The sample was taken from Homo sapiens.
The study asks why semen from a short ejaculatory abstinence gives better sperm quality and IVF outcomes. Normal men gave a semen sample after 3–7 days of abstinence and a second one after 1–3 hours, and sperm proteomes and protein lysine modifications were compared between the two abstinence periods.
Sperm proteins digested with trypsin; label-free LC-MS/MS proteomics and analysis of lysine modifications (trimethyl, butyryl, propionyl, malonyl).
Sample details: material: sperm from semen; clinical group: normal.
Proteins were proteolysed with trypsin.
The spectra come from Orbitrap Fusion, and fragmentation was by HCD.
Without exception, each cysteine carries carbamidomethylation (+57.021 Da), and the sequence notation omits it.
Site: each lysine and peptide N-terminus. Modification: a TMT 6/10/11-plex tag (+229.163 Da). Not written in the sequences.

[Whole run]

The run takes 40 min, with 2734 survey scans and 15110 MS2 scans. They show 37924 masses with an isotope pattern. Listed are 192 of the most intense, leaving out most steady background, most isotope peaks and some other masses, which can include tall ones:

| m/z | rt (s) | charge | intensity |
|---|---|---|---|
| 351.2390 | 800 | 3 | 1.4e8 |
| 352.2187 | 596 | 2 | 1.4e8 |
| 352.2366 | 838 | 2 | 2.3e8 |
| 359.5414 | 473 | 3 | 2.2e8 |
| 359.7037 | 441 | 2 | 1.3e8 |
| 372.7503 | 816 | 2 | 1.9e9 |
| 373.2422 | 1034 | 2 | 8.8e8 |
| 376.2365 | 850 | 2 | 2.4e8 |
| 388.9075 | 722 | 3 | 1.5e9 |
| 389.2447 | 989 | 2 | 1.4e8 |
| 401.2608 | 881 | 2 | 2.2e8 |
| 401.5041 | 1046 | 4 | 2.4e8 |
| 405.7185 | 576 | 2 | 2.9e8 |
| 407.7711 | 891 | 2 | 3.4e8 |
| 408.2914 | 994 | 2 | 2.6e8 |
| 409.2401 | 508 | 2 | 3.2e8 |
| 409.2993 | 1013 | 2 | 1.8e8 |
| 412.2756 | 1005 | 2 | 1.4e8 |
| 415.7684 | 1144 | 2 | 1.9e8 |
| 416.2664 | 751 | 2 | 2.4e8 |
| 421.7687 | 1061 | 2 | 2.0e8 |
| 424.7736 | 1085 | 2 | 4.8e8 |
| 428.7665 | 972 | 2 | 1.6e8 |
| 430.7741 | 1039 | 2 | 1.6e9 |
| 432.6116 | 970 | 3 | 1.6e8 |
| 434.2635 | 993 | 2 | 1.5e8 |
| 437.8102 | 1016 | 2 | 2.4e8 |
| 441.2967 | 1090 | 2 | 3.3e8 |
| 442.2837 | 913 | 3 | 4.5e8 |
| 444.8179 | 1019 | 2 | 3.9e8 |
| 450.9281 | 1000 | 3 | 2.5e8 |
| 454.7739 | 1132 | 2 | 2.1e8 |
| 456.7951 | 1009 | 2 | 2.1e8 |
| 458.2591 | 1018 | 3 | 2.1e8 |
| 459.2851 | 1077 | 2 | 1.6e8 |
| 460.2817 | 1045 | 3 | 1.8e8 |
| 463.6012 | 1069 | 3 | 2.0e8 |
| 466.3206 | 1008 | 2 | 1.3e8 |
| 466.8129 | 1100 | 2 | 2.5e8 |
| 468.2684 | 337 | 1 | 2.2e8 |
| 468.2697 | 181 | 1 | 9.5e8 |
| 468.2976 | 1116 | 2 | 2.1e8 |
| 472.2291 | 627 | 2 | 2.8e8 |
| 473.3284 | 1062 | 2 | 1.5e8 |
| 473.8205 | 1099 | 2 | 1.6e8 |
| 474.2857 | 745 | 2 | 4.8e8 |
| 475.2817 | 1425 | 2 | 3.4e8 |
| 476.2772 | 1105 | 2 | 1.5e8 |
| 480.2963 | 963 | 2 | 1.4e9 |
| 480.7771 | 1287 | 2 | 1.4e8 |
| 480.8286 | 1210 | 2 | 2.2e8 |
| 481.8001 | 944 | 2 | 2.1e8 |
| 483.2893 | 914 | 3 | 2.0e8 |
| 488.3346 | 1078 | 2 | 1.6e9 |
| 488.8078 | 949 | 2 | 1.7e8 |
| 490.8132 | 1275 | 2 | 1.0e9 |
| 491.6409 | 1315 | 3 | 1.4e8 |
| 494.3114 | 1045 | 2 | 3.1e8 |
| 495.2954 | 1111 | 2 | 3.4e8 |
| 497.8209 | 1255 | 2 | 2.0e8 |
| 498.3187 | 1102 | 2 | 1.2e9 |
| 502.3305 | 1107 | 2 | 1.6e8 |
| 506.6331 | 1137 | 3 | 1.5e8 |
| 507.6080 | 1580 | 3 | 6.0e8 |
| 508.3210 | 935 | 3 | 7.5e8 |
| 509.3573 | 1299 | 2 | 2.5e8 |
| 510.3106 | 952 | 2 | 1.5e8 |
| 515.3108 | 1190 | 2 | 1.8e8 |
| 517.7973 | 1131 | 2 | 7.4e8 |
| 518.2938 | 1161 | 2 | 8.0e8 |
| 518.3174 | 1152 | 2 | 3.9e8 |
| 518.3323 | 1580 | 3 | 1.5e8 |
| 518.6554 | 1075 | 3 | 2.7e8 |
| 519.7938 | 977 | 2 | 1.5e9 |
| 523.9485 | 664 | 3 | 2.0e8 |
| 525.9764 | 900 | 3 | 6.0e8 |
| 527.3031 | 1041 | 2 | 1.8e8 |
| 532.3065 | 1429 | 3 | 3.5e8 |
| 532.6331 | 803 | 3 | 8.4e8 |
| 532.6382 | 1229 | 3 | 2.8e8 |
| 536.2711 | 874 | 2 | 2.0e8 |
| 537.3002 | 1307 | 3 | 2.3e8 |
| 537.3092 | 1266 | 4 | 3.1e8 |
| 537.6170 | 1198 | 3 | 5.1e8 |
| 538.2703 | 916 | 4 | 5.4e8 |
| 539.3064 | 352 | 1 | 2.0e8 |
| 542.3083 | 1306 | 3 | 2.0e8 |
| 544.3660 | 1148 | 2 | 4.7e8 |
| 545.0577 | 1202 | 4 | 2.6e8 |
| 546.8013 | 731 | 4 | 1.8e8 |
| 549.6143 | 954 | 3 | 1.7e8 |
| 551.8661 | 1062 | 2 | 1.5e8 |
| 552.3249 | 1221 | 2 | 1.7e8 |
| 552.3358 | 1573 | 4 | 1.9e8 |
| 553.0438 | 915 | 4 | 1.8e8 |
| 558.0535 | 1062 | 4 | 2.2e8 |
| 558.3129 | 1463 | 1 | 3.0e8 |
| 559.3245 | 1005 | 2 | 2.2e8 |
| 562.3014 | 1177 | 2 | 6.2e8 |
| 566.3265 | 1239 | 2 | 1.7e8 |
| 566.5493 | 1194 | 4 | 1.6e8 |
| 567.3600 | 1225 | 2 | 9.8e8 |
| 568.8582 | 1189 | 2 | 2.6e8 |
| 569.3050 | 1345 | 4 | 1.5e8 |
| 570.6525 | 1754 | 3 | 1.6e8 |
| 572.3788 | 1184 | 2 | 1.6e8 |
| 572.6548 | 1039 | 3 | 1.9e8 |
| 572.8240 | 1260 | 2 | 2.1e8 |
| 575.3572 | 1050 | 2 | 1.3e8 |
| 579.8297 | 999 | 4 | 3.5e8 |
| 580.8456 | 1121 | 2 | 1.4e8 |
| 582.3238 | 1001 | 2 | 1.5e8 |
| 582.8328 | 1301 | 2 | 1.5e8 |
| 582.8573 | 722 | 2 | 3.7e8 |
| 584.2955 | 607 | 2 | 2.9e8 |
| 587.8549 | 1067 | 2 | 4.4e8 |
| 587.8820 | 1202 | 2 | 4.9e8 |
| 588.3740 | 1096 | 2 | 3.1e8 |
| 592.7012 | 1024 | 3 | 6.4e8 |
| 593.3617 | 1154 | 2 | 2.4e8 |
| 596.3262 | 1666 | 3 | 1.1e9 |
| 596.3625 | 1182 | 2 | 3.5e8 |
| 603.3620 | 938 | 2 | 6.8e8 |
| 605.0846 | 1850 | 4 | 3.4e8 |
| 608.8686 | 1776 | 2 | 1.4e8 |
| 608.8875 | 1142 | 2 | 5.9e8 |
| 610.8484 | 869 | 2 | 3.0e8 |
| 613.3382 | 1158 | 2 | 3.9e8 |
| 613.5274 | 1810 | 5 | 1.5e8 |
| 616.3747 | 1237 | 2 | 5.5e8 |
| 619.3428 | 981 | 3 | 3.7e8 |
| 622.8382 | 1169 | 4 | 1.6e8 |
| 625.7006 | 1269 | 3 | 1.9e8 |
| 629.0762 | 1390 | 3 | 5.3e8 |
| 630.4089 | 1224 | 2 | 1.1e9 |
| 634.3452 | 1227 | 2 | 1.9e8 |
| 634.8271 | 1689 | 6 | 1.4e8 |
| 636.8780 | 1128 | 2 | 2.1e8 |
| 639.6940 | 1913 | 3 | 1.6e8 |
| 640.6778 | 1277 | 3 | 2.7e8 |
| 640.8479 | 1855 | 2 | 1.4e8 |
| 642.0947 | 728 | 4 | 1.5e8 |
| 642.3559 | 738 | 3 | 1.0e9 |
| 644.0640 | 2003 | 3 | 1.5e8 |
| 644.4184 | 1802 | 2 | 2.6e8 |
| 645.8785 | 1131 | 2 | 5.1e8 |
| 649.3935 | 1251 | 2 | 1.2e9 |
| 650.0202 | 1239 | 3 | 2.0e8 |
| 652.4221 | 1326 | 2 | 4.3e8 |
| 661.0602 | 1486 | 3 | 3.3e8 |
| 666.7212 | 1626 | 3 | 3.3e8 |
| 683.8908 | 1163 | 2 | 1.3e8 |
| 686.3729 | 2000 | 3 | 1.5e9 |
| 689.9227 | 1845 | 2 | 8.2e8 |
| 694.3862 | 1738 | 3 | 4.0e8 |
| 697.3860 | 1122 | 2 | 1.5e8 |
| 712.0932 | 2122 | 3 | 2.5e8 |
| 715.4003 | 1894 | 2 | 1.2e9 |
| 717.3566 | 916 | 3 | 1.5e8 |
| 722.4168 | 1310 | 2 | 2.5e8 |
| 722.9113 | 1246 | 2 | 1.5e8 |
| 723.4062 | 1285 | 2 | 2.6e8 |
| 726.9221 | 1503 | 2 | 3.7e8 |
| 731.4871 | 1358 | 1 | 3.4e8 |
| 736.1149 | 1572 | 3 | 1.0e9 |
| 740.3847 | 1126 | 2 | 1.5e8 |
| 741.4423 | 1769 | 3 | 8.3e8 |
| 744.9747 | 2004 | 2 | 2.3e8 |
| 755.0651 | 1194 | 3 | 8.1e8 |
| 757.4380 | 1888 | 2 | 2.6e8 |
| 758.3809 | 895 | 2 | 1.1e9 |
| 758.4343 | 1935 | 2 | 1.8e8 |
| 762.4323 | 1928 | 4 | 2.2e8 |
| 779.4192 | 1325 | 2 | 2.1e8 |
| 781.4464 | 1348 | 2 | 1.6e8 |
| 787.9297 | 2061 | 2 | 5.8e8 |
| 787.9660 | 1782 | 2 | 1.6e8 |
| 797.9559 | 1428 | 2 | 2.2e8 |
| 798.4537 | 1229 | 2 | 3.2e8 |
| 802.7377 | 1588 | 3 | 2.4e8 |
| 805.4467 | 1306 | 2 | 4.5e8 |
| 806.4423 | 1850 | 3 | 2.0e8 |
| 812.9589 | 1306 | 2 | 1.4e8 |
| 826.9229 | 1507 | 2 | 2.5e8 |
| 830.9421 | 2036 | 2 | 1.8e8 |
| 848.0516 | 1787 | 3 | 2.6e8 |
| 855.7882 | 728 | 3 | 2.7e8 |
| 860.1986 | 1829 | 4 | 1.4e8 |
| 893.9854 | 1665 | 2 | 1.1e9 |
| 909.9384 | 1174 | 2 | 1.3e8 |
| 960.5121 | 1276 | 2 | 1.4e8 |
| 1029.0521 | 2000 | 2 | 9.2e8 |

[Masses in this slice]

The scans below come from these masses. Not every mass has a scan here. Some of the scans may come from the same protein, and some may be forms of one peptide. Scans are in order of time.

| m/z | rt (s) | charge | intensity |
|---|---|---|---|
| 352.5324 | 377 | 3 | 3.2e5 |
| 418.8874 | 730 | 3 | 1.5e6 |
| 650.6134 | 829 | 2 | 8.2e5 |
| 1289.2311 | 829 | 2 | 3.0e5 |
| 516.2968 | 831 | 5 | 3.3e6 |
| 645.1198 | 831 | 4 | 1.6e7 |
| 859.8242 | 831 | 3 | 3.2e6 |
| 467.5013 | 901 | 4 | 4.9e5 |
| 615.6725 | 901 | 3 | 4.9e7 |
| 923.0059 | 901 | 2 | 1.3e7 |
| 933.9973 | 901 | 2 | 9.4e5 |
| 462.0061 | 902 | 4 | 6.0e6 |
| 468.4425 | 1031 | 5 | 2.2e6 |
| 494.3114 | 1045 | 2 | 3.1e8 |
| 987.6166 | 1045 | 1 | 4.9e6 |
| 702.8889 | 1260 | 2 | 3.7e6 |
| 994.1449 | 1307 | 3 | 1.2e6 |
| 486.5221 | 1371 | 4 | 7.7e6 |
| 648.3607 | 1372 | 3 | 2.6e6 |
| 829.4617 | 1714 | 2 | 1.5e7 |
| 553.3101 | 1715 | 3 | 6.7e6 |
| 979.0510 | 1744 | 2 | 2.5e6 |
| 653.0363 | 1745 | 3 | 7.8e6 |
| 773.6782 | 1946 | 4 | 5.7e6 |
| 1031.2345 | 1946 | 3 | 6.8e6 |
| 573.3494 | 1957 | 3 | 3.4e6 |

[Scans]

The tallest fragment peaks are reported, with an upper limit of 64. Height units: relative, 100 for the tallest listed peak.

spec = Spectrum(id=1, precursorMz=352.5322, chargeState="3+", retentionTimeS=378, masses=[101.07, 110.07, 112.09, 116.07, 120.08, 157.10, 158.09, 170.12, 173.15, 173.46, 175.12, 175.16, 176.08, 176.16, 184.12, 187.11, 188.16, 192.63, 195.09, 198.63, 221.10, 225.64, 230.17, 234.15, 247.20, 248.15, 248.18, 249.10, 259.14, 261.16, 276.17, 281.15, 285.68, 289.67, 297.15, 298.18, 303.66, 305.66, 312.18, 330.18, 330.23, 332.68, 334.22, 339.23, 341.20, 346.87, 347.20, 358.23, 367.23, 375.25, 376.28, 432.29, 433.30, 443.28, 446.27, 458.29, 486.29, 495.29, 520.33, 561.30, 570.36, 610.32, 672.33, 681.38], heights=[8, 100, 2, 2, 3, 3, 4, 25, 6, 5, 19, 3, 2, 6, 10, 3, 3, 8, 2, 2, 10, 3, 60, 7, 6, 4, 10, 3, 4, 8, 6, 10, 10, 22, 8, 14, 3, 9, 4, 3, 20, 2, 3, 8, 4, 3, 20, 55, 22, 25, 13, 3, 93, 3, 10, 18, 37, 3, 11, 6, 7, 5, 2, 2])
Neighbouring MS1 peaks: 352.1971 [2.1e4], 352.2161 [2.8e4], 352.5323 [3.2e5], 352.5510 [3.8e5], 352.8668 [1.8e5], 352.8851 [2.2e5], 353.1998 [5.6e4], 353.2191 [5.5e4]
Proposed sequence: HQDVATR
Reliability: very strong, 99%
Fragment matches: 101.07: immonium Q | 110.07: immonium H | 112.09: immonium R-17 | 158.09: y1-17 | 175.12: y1 | 184.12: b1^2 | 230.17: tag ion | 248.15: b2^2 | 259.14: y2-17 | 276.17: y2 | 281.15: y5^2 | 297.15: b3-17^2 | 305.66: b3^2 | 330.18: y3-17 | 339.23: a1 | 347.20: y3 | 367.23: b1 | 446.27: y4 | 495.29: b2 | 561.30: y5 | 610.32: b3 | 672.33: y6-17

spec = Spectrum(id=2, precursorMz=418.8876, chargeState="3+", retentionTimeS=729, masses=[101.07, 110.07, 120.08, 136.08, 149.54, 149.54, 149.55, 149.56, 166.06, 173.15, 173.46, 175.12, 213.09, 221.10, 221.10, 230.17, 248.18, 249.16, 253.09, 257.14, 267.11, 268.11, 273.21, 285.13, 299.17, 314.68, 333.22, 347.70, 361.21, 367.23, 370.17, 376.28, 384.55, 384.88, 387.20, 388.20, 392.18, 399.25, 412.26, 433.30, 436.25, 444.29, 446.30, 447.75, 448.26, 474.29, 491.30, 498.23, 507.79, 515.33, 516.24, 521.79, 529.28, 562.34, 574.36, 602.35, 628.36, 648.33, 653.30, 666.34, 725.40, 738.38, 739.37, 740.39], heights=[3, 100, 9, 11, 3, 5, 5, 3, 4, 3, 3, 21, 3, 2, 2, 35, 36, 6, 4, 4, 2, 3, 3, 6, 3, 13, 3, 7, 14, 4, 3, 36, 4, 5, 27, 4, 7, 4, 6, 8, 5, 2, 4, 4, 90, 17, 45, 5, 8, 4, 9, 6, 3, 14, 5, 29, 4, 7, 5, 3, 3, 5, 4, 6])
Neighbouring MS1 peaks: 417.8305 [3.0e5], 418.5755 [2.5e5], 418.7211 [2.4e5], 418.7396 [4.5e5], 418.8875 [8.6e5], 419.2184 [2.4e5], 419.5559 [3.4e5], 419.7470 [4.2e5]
Proposed sequence: MLQHEPDR
Reliability: very strong, 99%
Fragment matches: 101.07: immonium Q | 110.07: immonium H | 175.12: y1 | 230.17: tag ion | 333.22: a1 | 361.21: b1 | 370.17: y3-17 | 387.20: y3 | 446.30: a2 | 474.29: b2 | 498.23: y4-18 | 516.24: y4 | 574.36: a3 | 602.35: b3 | 653.30: y5

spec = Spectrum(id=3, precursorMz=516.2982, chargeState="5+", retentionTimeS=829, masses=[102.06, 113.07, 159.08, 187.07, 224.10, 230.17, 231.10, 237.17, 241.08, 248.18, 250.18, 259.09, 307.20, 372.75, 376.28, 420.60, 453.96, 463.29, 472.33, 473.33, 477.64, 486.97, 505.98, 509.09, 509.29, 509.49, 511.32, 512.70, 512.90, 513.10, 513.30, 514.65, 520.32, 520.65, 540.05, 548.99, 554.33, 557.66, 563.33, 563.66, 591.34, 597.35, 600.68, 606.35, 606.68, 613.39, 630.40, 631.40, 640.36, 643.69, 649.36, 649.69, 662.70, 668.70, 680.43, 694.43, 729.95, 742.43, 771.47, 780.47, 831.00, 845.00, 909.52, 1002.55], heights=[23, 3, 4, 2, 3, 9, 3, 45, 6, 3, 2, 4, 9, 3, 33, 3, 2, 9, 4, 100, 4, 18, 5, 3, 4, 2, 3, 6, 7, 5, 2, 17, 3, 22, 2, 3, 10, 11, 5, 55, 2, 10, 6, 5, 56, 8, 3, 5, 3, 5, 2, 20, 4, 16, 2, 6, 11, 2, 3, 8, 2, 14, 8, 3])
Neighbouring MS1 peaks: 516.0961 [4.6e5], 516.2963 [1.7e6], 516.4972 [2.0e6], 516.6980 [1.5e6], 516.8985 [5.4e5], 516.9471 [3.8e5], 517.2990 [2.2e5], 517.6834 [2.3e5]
Proposed sequence: DKKAEGAATEEEGTPK
Reliability: very strong, 99%
Fragment matches: 102.06: immonium E | 159.08: internal-GT | 187.07: internal-EG | 230.17: tag ion | 231.10: internal-TE | 237.17: y2^2 | 241.08: internal-EE-18 | 259.09: internal-EE | 307.20: y4-18^2 | 376.28: y1 | 420.60: b5^3 | 463.29: b7^3 | 473.33: y2 | 486.97: b8^3 | 512.70: p-18^5 | 512.90: p-17^5 | 513.10: p-17^5 isotope | 513.30: p-17^5 2nd isotope | 520.65: b9^3 | 563.66: b10^3 | 606.68: b11^3 | 613.39: y4-18 | 630.40: b5^2 | 631.40: y4 | 649.69: b12^3 | 668.70: b13^3 | 694.43: b7^2 | 729.95: b8^2 | 742.43: y5-18 | 771.47: b9-18^2 | 780.47: b9^2 | 845.00: b10^2 | 909.52: b11^2 | 1002.55: b13^2

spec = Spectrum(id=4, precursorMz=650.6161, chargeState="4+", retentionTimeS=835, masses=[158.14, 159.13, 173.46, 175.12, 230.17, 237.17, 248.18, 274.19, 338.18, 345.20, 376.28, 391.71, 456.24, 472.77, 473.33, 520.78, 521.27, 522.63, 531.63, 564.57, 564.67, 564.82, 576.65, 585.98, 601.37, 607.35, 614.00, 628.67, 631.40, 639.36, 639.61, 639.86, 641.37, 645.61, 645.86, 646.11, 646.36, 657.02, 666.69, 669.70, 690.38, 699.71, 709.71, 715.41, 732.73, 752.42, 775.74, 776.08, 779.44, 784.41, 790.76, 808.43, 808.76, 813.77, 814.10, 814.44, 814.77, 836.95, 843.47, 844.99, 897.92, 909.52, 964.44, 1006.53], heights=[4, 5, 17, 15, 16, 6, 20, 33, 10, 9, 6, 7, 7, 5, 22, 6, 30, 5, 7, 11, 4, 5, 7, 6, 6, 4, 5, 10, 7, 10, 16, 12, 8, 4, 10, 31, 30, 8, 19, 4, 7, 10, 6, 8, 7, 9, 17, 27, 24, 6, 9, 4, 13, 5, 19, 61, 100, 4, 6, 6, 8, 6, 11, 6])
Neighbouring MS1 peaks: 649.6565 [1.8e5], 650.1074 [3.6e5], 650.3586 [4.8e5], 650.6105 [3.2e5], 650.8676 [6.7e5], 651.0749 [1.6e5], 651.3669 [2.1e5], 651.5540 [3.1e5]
Proposed sequence: DKKAEGAATEEEGTPK, carrying a sodium ion in place of a proton (+21.982 Da) at an undetermined site
Reliability: weak, 40%
Fragment matches: 230.17: tag ion | 237.17: y2^2 | 345.20: b1 | 376.28: y1 | 391.71: y5^2 | 456.24: y6^2 | 473.33: y2 | 564.57: y15^4 | 564.82: y15^4 isotope | 631.40: y4 | 646.11: p-18^4 | 646.36: p-17^4 | 657.02: b12^3 | 709.71: b14^3 | 752.42: y15^3 | 844.99: b10^2 | 909.52: b11^2

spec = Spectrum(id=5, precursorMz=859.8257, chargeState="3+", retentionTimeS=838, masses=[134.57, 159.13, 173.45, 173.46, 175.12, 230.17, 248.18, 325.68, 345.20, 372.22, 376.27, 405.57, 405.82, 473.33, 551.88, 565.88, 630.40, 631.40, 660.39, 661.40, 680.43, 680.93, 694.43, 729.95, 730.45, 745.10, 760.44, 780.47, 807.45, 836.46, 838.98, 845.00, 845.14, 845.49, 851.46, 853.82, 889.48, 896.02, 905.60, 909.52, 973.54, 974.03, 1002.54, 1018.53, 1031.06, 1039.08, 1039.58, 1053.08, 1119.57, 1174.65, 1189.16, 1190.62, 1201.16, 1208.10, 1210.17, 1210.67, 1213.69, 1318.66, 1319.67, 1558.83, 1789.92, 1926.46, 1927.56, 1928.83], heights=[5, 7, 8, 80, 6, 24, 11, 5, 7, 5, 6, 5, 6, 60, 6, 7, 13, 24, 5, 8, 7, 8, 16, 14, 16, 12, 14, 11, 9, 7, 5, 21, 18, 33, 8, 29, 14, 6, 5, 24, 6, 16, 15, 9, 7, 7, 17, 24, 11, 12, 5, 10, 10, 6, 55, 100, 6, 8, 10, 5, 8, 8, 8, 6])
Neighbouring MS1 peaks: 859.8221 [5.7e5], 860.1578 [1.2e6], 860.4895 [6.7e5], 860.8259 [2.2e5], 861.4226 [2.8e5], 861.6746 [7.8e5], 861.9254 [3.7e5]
Same neutral mass as scan 3, at another charge and at about the same time. Recurring here: scan 3's b8^2, b9^2, b10^2, b11^2, b13^2, y1, y2 and y4.
Proposed sequence: DKKAEGAATEEEGTPK
Reliability: very strong, 99%
Fragment matches: 230.17: tag ion | 345.20: b1 | 376.27: y1 | 473.33: y2 | 565.88: b4^2 | 630.40: b5^2 | 631.40: y4 | 694.43: b7^2 | 729.95: b8^2 | 730.45: b8^2 isotope | 745.10: y15^3 | 760.44: y5 | 780.47: b9^2 | 845.00: b10^2 | 853.82: p-18^3 | 889.48: y6 | 909.52: b11^2 | 974.03: b12^2 | 1002.54: b13^2 | 1018.53: y7 | 1053.08: b14^2 | 1119.57: y8 | 1190.62: y9 | 1318.66: y11 | 1319.67: y11 isotope

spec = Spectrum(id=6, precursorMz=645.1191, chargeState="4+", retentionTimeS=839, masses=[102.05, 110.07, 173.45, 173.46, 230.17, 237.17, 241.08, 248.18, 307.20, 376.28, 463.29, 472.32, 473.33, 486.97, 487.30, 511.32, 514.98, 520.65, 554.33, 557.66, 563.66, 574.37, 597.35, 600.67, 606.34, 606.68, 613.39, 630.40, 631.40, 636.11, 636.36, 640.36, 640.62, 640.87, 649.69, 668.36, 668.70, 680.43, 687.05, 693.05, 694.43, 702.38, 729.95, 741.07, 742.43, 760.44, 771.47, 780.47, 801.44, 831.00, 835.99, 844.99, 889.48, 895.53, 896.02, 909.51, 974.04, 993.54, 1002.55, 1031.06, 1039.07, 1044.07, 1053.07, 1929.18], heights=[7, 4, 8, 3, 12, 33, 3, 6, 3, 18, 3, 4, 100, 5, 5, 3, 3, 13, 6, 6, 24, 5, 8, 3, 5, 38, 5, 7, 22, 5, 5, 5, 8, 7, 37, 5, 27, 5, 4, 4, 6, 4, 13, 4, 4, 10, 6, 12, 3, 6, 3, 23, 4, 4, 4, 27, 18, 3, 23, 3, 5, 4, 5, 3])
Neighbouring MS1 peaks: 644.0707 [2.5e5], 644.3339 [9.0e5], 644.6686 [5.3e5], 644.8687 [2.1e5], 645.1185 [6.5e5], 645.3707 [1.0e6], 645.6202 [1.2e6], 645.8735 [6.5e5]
The same neutral mass as scan 3, in a different charge state and at about the same time. Recurring here: scan 3's b11^3, b12^3, b13^2, b13^3, y1, y2, y2^2 and y4.
Proposed sequence: DKKAEGAATEEEGTPK
Reliability: very strong, 99%
Fragment matches: 102.05: immonium E | 230.17: tag ion | 237.17: y2^2 | 307.20: y4-18^2 | 376.28: y1 | 463.29: b7^3 | 473.33: y2 | 486.97: b8^3 | 487.30: b8^3 isotope | 520.65: b9^3 | 563.66: b10^3 | 574.37: y3 | 606.68: b11^3 | 613.39: y4-18 | 630.40: b5^2 | 631.40: y4 | 640.62: p-18^4 | 640.87: p-17^4 | 649.69: b12^3 | 668.70: b13^3 | 694.43: b7^2 | 702.38: b14^3 | 729.95: b8^2 | 742.43: y5-18 | 760.44: y5 | 771.47: b9-18^2 | 780.47: b9^2 | 835.99: b10-18^2 | 844.99: b10^2 | 889.48: y6 | 909.51: b11^2 | 974.04: b12^2 | 993.54: b13-18^2 | 1002.55: b13^2 | 1044.07: b14-18^2 | 1053.07: b14^2

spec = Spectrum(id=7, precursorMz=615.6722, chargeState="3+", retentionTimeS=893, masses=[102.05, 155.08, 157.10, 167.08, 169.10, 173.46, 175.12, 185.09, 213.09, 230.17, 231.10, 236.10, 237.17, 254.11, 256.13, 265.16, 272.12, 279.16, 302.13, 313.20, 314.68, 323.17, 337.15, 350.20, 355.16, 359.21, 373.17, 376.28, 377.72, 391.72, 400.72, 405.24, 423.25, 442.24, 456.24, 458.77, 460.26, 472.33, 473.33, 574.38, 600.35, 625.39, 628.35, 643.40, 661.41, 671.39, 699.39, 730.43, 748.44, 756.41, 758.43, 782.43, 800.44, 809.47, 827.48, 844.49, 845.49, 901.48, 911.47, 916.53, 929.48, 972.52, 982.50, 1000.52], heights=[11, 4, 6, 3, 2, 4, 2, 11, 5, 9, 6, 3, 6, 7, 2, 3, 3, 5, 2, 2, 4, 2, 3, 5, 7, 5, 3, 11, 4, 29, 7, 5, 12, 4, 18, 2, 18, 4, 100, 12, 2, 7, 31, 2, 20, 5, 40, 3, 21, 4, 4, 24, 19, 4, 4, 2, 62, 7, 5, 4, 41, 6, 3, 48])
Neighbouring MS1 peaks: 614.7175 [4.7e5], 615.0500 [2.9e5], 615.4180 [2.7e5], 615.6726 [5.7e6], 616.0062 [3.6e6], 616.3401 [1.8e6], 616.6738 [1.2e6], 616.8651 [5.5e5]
Proposed sequence: ETPAATEAPSSTPK
Reliability: very strong, 99%
Fragment matches: 102.05: immonium E | 157.10: internal-PS-28 | 167.08: internal-PS-18 | 169.10: internal-PA | 185.09: internal-PS | 213.09: internal-TE-18 | 230.17: tag ion | 231.10: internal-TE | 237.17: y2^2 | 254.11: internal-PSS-18 | 256.13: internal-APS | 272.12: internal-PSS | 302.13: internal-ATE | 359.21: b1 | 373.17: internal-AATE | 376.28: y1 | 423.25: y6^2 | 458.77: y7^2 | 460.26: b2 | 473.33: y2 | 574.38: y3 | 600.35: a4 | 628.35: b4 | 643.40: y4-18 | 661.41: y4 | 671.39: a5 | 699.39: b5 | 730.43: y5-18 | 748.44: y5 | 782.43: b6-18 | 800.44: b6 | 827.48: y6-18 | 845.49: y6 | 901.48: a7 | 911.47: b7-18 | 916.53: y7 | 929.48: b7 | 972.52: a8 | 982.50: b8-18 | 1000.52: b8

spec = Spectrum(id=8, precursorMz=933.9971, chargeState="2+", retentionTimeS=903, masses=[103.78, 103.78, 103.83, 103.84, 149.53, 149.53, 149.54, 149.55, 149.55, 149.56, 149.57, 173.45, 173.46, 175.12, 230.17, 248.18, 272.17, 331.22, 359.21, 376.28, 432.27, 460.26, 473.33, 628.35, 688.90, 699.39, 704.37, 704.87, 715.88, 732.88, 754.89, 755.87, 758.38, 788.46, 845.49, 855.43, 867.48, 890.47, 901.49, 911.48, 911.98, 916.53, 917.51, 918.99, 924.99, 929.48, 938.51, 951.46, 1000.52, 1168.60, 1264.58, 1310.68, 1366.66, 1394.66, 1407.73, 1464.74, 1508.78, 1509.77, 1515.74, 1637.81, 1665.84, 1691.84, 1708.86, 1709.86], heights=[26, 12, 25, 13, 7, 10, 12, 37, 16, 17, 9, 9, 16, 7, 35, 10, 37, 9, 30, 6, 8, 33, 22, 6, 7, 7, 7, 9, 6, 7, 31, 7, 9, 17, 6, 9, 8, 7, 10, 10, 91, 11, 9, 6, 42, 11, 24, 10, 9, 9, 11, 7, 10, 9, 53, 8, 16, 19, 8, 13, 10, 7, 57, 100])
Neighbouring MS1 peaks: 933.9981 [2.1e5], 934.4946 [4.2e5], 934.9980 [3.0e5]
Compared with scan 7, the neutral mass is about 21.98 Da heavier. Shared peaks include scan 7's b1, b2, b4, b5, y1, y2, y6 and y7. Shifted by that mass: scan 7's b7 to 951.46.
Proposed sequence: ETPAATEAPSSTPK plus a sodium ion in place of a proton (+21.982 Da), site not determined
Reliability: strong, 90%
Fragment matches: 230.17: tag ion | 331.22: a1 | 359.21: b1 | 376.28: y1 | 432.27: a2 | 460.26: b2 | 473.33: y2 | 628.35: b4 | 699.39: b5 | 704.37: y12^2 | 704.87: y12^2 isotope | 754.89: y13^2 | 845.49: y6 | 916.53: y7 | 924.99: p-18^2 | 951.46: b7 | 1168.60: y9 | 1310.68: y11 | 1366.66: a12 | 1394.66: b12 | 1407.73: y12 | 1508.78: y13

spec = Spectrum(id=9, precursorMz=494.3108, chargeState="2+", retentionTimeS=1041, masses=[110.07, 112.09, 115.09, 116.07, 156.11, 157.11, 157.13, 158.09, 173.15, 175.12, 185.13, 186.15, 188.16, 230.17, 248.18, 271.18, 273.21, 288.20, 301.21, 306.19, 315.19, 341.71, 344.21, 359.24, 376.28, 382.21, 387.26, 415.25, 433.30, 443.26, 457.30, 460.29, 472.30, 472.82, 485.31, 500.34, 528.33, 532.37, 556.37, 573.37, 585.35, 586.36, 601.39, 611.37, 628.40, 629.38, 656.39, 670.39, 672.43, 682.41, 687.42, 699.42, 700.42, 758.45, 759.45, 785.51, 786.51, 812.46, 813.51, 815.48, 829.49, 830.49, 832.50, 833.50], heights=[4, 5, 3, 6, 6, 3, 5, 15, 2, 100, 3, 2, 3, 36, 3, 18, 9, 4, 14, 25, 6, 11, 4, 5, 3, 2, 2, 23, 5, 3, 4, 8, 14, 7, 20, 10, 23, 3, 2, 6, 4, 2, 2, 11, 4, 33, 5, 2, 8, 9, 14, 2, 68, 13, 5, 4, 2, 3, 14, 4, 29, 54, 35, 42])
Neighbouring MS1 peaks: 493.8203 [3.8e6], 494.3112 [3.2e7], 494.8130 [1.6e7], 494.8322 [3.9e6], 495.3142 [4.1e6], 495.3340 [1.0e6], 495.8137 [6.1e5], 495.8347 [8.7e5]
Proposed sequence: ANITAIR
Reliability: strong, 95%
Fragment matches: 112.09: immonium R-17 | 157.11: y1-18 | 157.13: internal-AI-28 | 158.09: y1-17 | 175.12: y1 | 185.13: internal-AI | 230.17: tag ion | 271.18: y2-17 | 273.21: a1 | 288.20: y2 | 301.21: b1 | 344.21: y6^2 | 359.24: y3 | 387.26: a2 | 415.25: b2 | 443.26: y4-17 | 460.29: y4 | 485.31: p-18^2 | 500.34: a3 | 528.33: b3 | 573.37: y5 | 601.39: a4 | 611.37: b4-18 | 629.38: b4 | 670.39: y6-17 | 672.43: a5 | 682.41: b5-18 | 687.42: y6 | 700.42: b5 | 785.51: a6 | 813.51: b6

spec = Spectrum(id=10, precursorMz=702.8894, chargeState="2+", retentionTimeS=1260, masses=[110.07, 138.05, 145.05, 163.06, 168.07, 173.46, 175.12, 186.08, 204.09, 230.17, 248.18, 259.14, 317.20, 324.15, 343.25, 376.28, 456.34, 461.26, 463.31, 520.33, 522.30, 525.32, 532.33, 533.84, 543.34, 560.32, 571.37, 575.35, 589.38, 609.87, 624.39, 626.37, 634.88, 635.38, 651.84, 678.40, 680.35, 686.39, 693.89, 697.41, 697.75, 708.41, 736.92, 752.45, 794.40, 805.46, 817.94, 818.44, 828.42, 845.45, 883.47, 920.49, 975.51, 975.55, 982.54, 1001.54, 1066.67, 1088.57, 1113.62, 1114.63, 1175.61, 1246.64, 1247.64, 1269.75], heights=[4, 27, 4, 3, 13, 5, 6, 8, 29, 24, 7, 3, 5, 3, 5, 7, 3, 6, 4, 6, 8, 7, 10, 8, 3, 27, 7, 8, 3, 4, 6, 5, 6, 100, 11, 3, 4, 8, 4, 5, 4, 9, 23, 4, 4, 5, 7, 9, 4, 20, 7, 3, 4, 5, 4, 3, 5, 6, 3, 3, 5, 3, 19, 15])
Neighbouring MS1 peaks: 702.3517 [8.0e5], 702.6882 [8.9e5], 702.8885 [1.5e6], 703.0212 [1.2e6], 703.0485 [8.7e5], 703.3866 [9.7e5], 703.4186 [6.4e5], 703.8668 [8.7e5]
Proposed sequence: SSGVPPEVFTR
Reliability: very strong, 99%
Fragment matches: 175.12: y1 | 230.17: tag ion | 259.14: y2-17 | 317.20: b1 | 461.26: b3 | 522.30: y4 | 532.33: a4 | 560.32: b4 | 693.89: p-18^2 | 828.42: y7-17 | 845.45: y7 | 883.47: b7 | 982.54: b8 | 1001.54: y9 | 1088.57: y10

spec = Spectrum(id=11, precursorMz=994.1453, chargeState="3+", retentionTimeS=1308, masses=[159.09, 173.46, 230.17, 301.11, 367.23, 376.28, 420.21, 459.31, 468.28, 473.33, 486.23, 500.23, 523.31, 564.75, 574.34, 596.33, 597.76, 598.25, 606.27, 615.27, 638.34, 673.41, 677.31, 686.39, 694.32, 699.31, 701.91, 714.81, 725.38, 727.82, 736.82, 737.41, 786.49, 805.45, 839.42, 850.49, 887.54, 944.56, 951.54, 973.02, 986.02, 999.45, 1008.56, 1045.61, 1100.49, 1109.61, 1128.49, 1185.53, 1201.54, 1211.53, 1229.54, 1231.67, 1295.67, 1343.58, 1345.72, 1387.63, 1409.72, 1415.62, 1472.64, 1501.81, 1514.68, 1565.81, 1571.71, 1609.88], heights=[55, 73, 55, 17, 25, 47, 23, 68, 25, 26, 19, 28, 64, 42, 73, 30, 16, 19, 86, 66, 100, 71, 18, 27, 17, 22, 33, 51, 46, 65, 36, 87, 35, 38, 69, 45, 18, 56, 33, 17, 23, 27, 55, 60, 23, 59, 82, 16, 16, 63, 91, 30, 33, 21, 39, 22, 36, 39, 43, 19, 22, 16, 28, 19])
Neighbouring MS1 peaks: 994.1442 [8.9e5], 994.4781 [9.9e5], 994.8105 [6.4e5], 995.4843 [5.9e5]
Proposed sequence: HTQENCETWGVNGETGTLVDM(ox)K
Reliability: very strong, 99%
Fragment matches: 159.09: immonium W | 230.17: tag ion | 301.11: internal-NGE | 367.23: b1 | 376.28: y1 | 420.21: b5^2 | 459.31: y2-64 | 468.28: b2 | 500.23: b6^2 | 523.31: y2 | 564.75: b7^2 | 574.34: y3-64 | 596.33: b3 | 606.27: b8-18^2 | 615.27: b8^2 | 638.34: y3 | 673.41: y4-64 | 699.31: b9-18^2 | 725.38: b4 | 727.82: b10-18^2 | 736.82: b10^2 | 737.41: y4 | 786.49: y5-64 | 839.42: b5 | 850.49: y5 | 887.54: y6-64 | 944.56: y7-64 | 951.54: y6 | 999.45: b6 | 1008.56: y7 | 1045.61: y8-64 | 1100.49: a7 | 1109.61: y8 | 1128.49: b7 | 1201.54: a8 | 1211.53: b8-18 | 1229.54: b8 | 1231.67: y10-64 | 1295.67: y10 | 1345.72: y11-64 | 1387.63: a9 | 1409.72: y11 | 1415.62: b9 | 1472.64: b10 | 1501.81: y13-64 | 1565.81: y13 | 1571.71: b11

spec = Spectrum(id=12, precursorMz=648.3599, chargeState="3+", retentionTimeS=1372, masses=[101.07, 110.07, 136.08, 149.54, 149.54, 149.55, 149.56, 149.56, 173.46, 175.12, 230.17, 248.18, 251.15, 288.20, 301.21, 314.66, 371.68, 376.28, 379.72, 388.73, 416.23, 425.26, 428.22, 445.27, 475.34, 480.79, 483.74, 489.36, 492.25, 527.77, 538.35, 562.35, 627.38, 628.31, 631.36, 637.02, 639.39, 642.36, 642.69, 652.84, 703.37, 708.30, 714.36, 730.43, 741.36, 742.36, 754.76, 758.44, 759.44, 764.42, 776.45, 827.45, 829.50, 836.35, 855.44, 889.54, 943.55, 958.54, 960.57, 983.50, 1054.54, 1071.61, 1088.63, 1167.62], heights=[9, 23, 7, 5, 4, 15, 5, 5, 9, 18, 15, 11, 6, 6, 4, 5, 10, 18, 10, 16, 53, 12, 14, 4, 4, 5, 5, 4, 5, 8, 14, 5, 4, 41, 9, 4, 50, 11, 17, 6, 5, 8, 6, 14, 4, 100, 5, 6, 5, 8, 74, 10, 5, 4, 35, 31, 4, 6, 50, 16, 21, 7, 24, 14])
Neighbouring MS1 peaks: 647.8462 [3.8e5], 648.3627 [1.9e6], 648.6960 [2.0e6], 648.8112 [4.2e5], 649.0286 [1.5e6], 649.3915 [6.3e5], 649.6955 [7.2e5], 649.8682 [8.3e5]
Proposed sequence: ADPDNLQALHTLHLR
Reliability: very strong, 99%
Fragment matches: 101.07: immonium Q | 110.07: immonium H | 175.12: y1 | 230.17: tag ion | 251.15: internal-LH | 288.20: y2 | 301.21: b1 | 379.72: y6-18^2 | 388.73: y6^2 | 416.23: b2 | 425.26: y3 | 445.27: y7^2 | 480.79: y8^2 | 538.35: y4 | 628.31: b4 | 639.39: y5 | 642.36: p-18^3 | 642.69: p-17^3 | 652.84: b10^2 | 703.37: b11^2 | 714.36: a5 | 742.36: b5 | 758.44: y6-18 | 764.42: y13^2 | 776.45: y6 | 827.45: a6 | 855.44: b6 | 889.54: y7 | 943.55: y8-17 | 960.57: y8 | 983.50: b7 | 1054.54: b8 | 1071.61: y9-17 | 1088.63: y9 | 1167.62: b9

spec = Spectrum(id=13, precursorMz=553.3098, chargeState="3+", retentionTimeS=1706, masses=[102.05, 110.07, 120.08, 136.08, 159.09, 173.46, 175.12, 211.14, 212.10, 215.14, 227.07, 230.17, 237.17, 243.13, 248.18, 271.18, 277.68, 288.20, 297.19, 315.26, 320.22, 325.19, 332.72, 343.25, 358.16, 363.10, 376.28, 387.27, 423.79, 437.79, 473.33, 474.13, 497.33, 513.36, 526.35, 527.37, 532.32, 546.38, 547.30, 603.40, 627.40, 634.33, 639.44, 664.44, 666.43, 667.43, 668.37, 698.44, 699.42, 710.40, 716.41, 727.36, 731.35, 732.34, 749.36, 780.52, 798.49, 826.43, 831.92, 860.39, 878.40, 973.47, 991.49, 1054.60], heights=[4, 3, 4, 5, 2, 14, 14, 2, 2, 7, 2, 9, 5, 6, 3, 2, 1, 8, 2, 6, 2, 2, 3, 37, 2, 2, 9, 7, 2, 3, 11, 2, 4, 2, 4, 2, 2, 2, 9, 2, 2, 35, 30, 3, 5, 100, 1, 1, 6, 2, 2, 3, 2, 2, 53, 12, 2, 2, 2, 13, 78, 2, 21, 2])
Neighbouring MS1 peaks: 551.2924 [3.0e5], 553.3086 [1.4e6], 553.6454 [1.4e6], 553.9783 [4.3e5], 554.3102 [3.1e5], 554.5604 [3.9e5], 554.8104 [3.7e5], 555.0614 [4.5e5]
Proposed sequence: IPGGIIEDSCVLR
Reliability: very strong, 99%
Fragment matches: 102.05: immonium E | 175.12: y1 | 212.10: internal-PGG | 215.14: internal-IE-28 | 230.17: tag ion | 243.13: internal-IE | 271.18: y2-17 | 288.20: y2 | 315.26: a1 | 325.19: internal-PGGI | 343.25: b1 | 358.16: internal-IED | 363.10: internal-DSC | 387.27: y3 | 497.33: b3 | 547.30: y4 | 634.33: y5 | 639.44: a5 | 667.43: b5 | 731.35: y6-18 | 749.36: y6 | 780.52: b6 | 860.39: y7-18 | 878.40: y7 | 973.47: y8-18 | 991.49: y8

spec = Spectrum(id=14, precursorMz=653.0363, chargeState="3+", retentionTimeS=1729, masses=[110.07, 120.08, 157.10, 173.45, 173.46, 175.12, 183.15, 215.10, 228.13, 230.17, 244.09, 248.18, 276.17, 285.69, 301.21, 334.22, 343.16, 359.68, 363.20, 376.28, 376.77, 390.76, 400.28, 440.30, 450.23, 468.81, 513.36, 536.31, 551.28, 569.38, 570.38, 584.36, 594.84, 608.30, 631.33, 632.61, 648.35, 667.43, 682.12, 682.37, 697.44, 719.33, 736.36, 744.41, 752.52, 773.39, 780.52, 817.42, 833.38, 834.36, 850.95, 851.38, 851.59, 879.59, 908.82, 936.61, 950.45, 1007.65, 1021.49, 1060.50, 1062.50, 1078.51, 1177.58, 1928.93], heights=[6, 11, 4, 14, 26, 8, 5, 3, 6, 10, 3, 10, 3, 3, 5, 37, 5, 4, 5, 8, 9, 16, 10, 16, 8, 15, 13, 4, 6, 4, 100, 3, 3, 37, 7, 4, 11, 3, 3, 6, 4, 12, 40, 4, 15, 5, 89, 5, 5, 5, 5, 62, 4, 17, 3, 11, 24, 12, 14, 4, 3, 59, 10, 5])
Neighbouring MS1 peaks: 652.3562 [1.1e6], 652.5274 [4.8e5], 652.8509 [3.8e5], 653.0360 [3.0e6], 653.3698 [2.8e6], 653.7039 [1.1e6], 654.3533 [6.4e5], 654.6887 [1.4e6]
Proposed sequence: AVLGPLVGAVDQGTSSTR
Reliability: very strong, 99%
Fragment matches: 157.10: internal-VG | 175.12: y1 | 215.10: internal-VD | 228.13: internal-VGA | 230.17: tag ion | 244.09: internal-DQ | 276.17: y2 | 301.21: b1 | 343.16: internal-VDQ | 359.68: y7-18^2 | 363.20: y3 | 400.28: b2 | 450.23: y4 | 513.36: b3 | 551.28: y5 | 570.38: b4 | 608.30: y6 | 667.43: b5 | 719.33: y7-17 | 736.36: y7 | 752.52: a6 | 780.52: b6 | 833.38: y8-18 | 834.36: y8-17 | 851.38: y8 | 851.59: a7 | 879.59: b7 | 936.61: b8 | 950.45: y9 | 1007.65: b9 | 1021.49: y10 | 1060.50: y11-18 | 1078.51: y11 | 1177.58: y12

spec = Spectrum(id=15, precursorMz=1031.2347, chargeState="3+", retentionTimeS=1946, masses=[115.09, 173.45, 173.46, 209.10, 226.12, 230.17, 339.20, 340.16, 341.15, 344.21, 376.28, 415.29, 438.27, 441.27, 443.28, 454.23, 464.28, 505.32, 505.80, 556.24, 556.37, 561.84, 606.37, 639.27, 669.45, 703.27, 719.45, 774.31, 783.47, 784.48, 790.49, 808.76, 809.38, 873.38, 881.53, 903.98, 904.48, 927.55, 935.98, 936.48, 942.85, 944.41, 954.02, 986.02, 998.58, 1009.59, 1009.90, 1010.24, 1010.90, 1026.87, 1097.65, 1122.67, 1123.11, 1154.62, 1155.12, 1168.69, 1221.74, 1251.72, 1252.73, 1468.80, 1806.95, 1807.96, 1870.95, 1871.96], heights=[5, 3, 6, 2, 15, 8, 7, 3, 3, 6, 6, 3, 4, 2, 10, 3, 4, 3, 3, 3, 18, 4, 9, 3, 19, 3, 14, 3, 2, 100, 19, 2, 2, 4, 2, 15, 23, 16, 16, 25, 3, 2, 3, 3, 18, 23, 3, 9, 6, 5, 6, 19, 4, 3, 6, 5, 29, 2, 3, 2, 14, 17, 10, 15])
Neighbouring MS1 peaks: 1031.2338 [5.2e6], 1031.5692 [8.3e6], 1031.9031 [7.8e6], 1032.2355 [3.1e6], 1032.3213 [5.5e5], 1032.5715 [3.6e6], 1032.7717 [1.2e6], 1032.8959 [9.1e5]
Proposed sequence: NVLLDPQLVPGGGASEM(ox)AVAHALTEK
Reliability: very strong, 98%
Fragment matches: 209.10: internal-AH | 226.12: internal-PQ | 230.17: tag ion | 339.20: internal-PQL | 340.16: internal-PGGGA | 341.15: internal-DPQ | 344.21: b1 | 376.28: y1 | 415.29: a2 | 438.27: internal-PQLV | 441.27: internal-VLLD | 443.28: b2 | 454.23: internal-LDPQ | 464.28: y6^2 | 505.32: y2 | 556.37: b3 | 606.37: y3 | 669.45: b4 | 719.45: y4 | 784.48: b5 | 790.49: y5 | 881.53: b6 | 903.98: y17-64^2 | 904.48: y17-64^2 isotope | 927.55: y6 | 935.98: y17^2 | 936.48: y17^2 isotope | 998.58: y7 | 1009.59: b7 | 1009.90: p-64^3 | 1097.65: y8 | 1122.67: b8 | 1154.62: y21^2 | 1155.12: y21^2 isotope | 1168.69: y9 | 1221.74: b9 | 1251.72: y10-64 | 1252.73: y10-64 isotope | 1806.95: y17-64 | 1807.96: y17-64 isotope | 1870.95: y17 | 1871.96: y17 isotope

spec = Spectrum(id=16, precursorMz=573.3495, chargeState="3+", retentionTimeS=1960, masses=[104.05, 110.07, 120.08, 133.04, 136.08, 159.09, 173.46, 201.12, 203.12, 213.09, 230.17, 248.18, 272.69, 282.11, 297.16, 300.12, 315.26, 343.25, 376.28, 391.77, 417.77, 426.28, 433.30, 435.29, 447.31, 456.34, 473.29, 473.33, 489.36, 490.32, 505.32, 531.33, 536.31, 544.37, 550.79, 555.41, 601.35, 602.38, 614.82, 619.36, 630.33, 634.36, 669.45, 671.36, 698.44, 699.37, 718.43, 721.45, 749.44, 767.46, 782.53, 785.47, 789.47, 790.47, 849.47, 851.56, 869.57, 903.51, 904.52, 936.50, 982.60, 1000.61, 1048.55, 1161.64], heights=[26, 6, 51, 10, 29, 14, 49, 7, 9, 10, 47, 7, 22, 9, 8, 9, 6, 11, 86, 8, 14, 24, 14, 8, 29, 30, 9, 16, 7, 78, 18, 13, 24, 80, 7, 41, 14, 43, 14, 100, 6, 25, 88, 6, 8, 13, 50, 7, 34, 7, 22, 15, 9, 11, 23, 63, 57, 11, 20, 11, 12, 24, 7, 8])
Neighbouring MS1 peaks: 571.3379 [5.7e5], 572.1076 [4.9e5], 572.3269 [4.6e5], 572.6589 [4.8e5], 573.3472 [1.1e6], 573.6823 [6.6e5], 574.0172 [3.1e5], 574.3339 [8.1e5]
Proposed sequence: ILVNLSMVENK
Reliability: very strong, 99%
Fragment matches: 104.05: immonium M | 201.12: internal-LS | 230.17: tag ion | 315.26: a1 | 343.25: b1 | 376.28: y1 | 456.34: b2 | 473.29: y2-17 | 490.32: y2 | 555.41: b3 | 601.35: y3-18 | 619.36: y3 | 669.45: b4 | 718.43: y4 | 782.53: b5 | 849.47: y5 | 851.56: b6-18 | 869.57: b6 | 936.50: y6 | 982.60: b7-18 | 1000.61: b7

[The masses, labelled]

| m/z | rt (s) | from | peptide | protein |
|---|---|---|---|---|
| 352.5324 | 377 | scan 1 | HQDVATR | PELO |
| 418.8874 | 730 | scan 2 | MLQHEPDR | PELO |
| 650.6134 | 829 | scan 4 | DKKAEGAATEEEGTPK and a sodium ion in place of a proton (+21.982 Da), position not fixed by the fragments (only a guess) | BASP1, if the peptide is right |
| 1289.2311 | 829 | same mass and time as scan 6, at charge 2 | DKKAEGAATEEEGTPK | BASP1 |
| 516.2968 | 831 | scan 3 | DKKAEGAATEEEGTPK | BASP1 |
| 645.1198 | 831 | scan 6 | DKKAEGAATEEEGTPK | BASP1 |
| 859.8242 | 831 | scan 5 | DKKAEGAATEEEGTPK | BASP1 |
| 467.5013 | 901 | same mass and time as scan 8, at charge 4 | ETPAATEAPSSTPK plus a sodium ion in place of a proton (+21.982 Da), site not determined | BASP1 |
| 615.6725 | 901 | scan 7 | ETPAATEAPSSTPK | BASP1 |
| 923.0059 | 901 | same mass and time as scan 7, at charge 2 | ETPAATEAPSSTPK | BASP1 |
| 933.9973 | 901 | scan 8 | ETPAATEAPSSTPK with a sodium ion in place of a proton (+21.982 Da) (unlocalised) | BASP1 |
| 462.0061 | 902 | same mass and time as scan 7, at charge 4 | ETPAATEAPSSTPK | BASP1 |
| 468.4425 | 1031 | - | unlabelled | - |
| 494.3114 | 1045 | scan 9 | ANITAIR | CCT3 (or a close relative) |
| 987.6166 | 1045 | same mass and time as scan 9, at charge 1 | ANITAIR | CCT3 (or a close relative) |
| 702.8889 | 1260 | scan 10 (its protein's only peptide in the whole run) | SSGVPPEVFTR | CTSG (rests on one peptide) |
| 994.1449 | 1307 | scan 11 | HTQENCETWGVNGETGTLVDM(ox)K | CCT3 |
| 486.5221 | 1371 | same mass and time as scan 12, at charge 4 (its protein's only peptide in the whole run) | ADPDNLQALHTLHLR | CAPN5 (rests on one peptide) |
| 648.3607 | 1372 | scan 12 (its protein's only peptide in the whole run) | ADPDNLQALHTLHLR | CAPN5 (rests on one peptide) |
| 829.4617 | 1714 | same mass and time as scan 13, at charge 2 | IPGGIIEDSCVLR | CCT3 |
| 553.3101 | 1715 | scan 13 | IPGGIIEDSCVLR | CCT3 |
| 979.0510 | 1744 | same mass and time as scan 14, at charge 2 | AVLGPLVGAVDQGTSSTR | GK (or a close relative) |
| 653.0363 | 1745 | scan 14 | AVLGPLVGAVDQGTSSTR | GK (or a close relative) |
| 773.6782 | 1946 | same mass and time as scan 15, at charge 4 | NVLLDPQLVPGGGASEM(ox)AVAHALTEK | CCT3 |
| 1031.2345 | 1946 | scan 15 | NVLLDPQLVPGGGASEM(ox)AVAHALTEK | CCT3 |
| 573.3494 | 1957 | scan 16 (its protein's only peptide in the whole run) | ILVNLSMVENK | CT83 (rests on one peptide) |

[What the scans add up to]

- Scans 1 and 2: 2 peptides of Protein pelota homolog (PELO, Q9BRX2). These scans cover residues 284-291 and 320-326 of its 385 residues.
- Scans 3, 5, 6, 7 and 8: 2 peptides of Brain acid soluble protein 1 (BASP1, P80723). These scans cover residues 23-38 and 185-198 of its 227 residues. Scan 4 may belong here too.
- Scans 9, 11, 13 and 15: 4 peptides of T-complex protein 1 subunit gamma (CCT3, P49368). These scans cover residues 204-216, 307-313, 400-425 and 470-491 of its 545 residues. 1 of the peptides could also come from a close relative.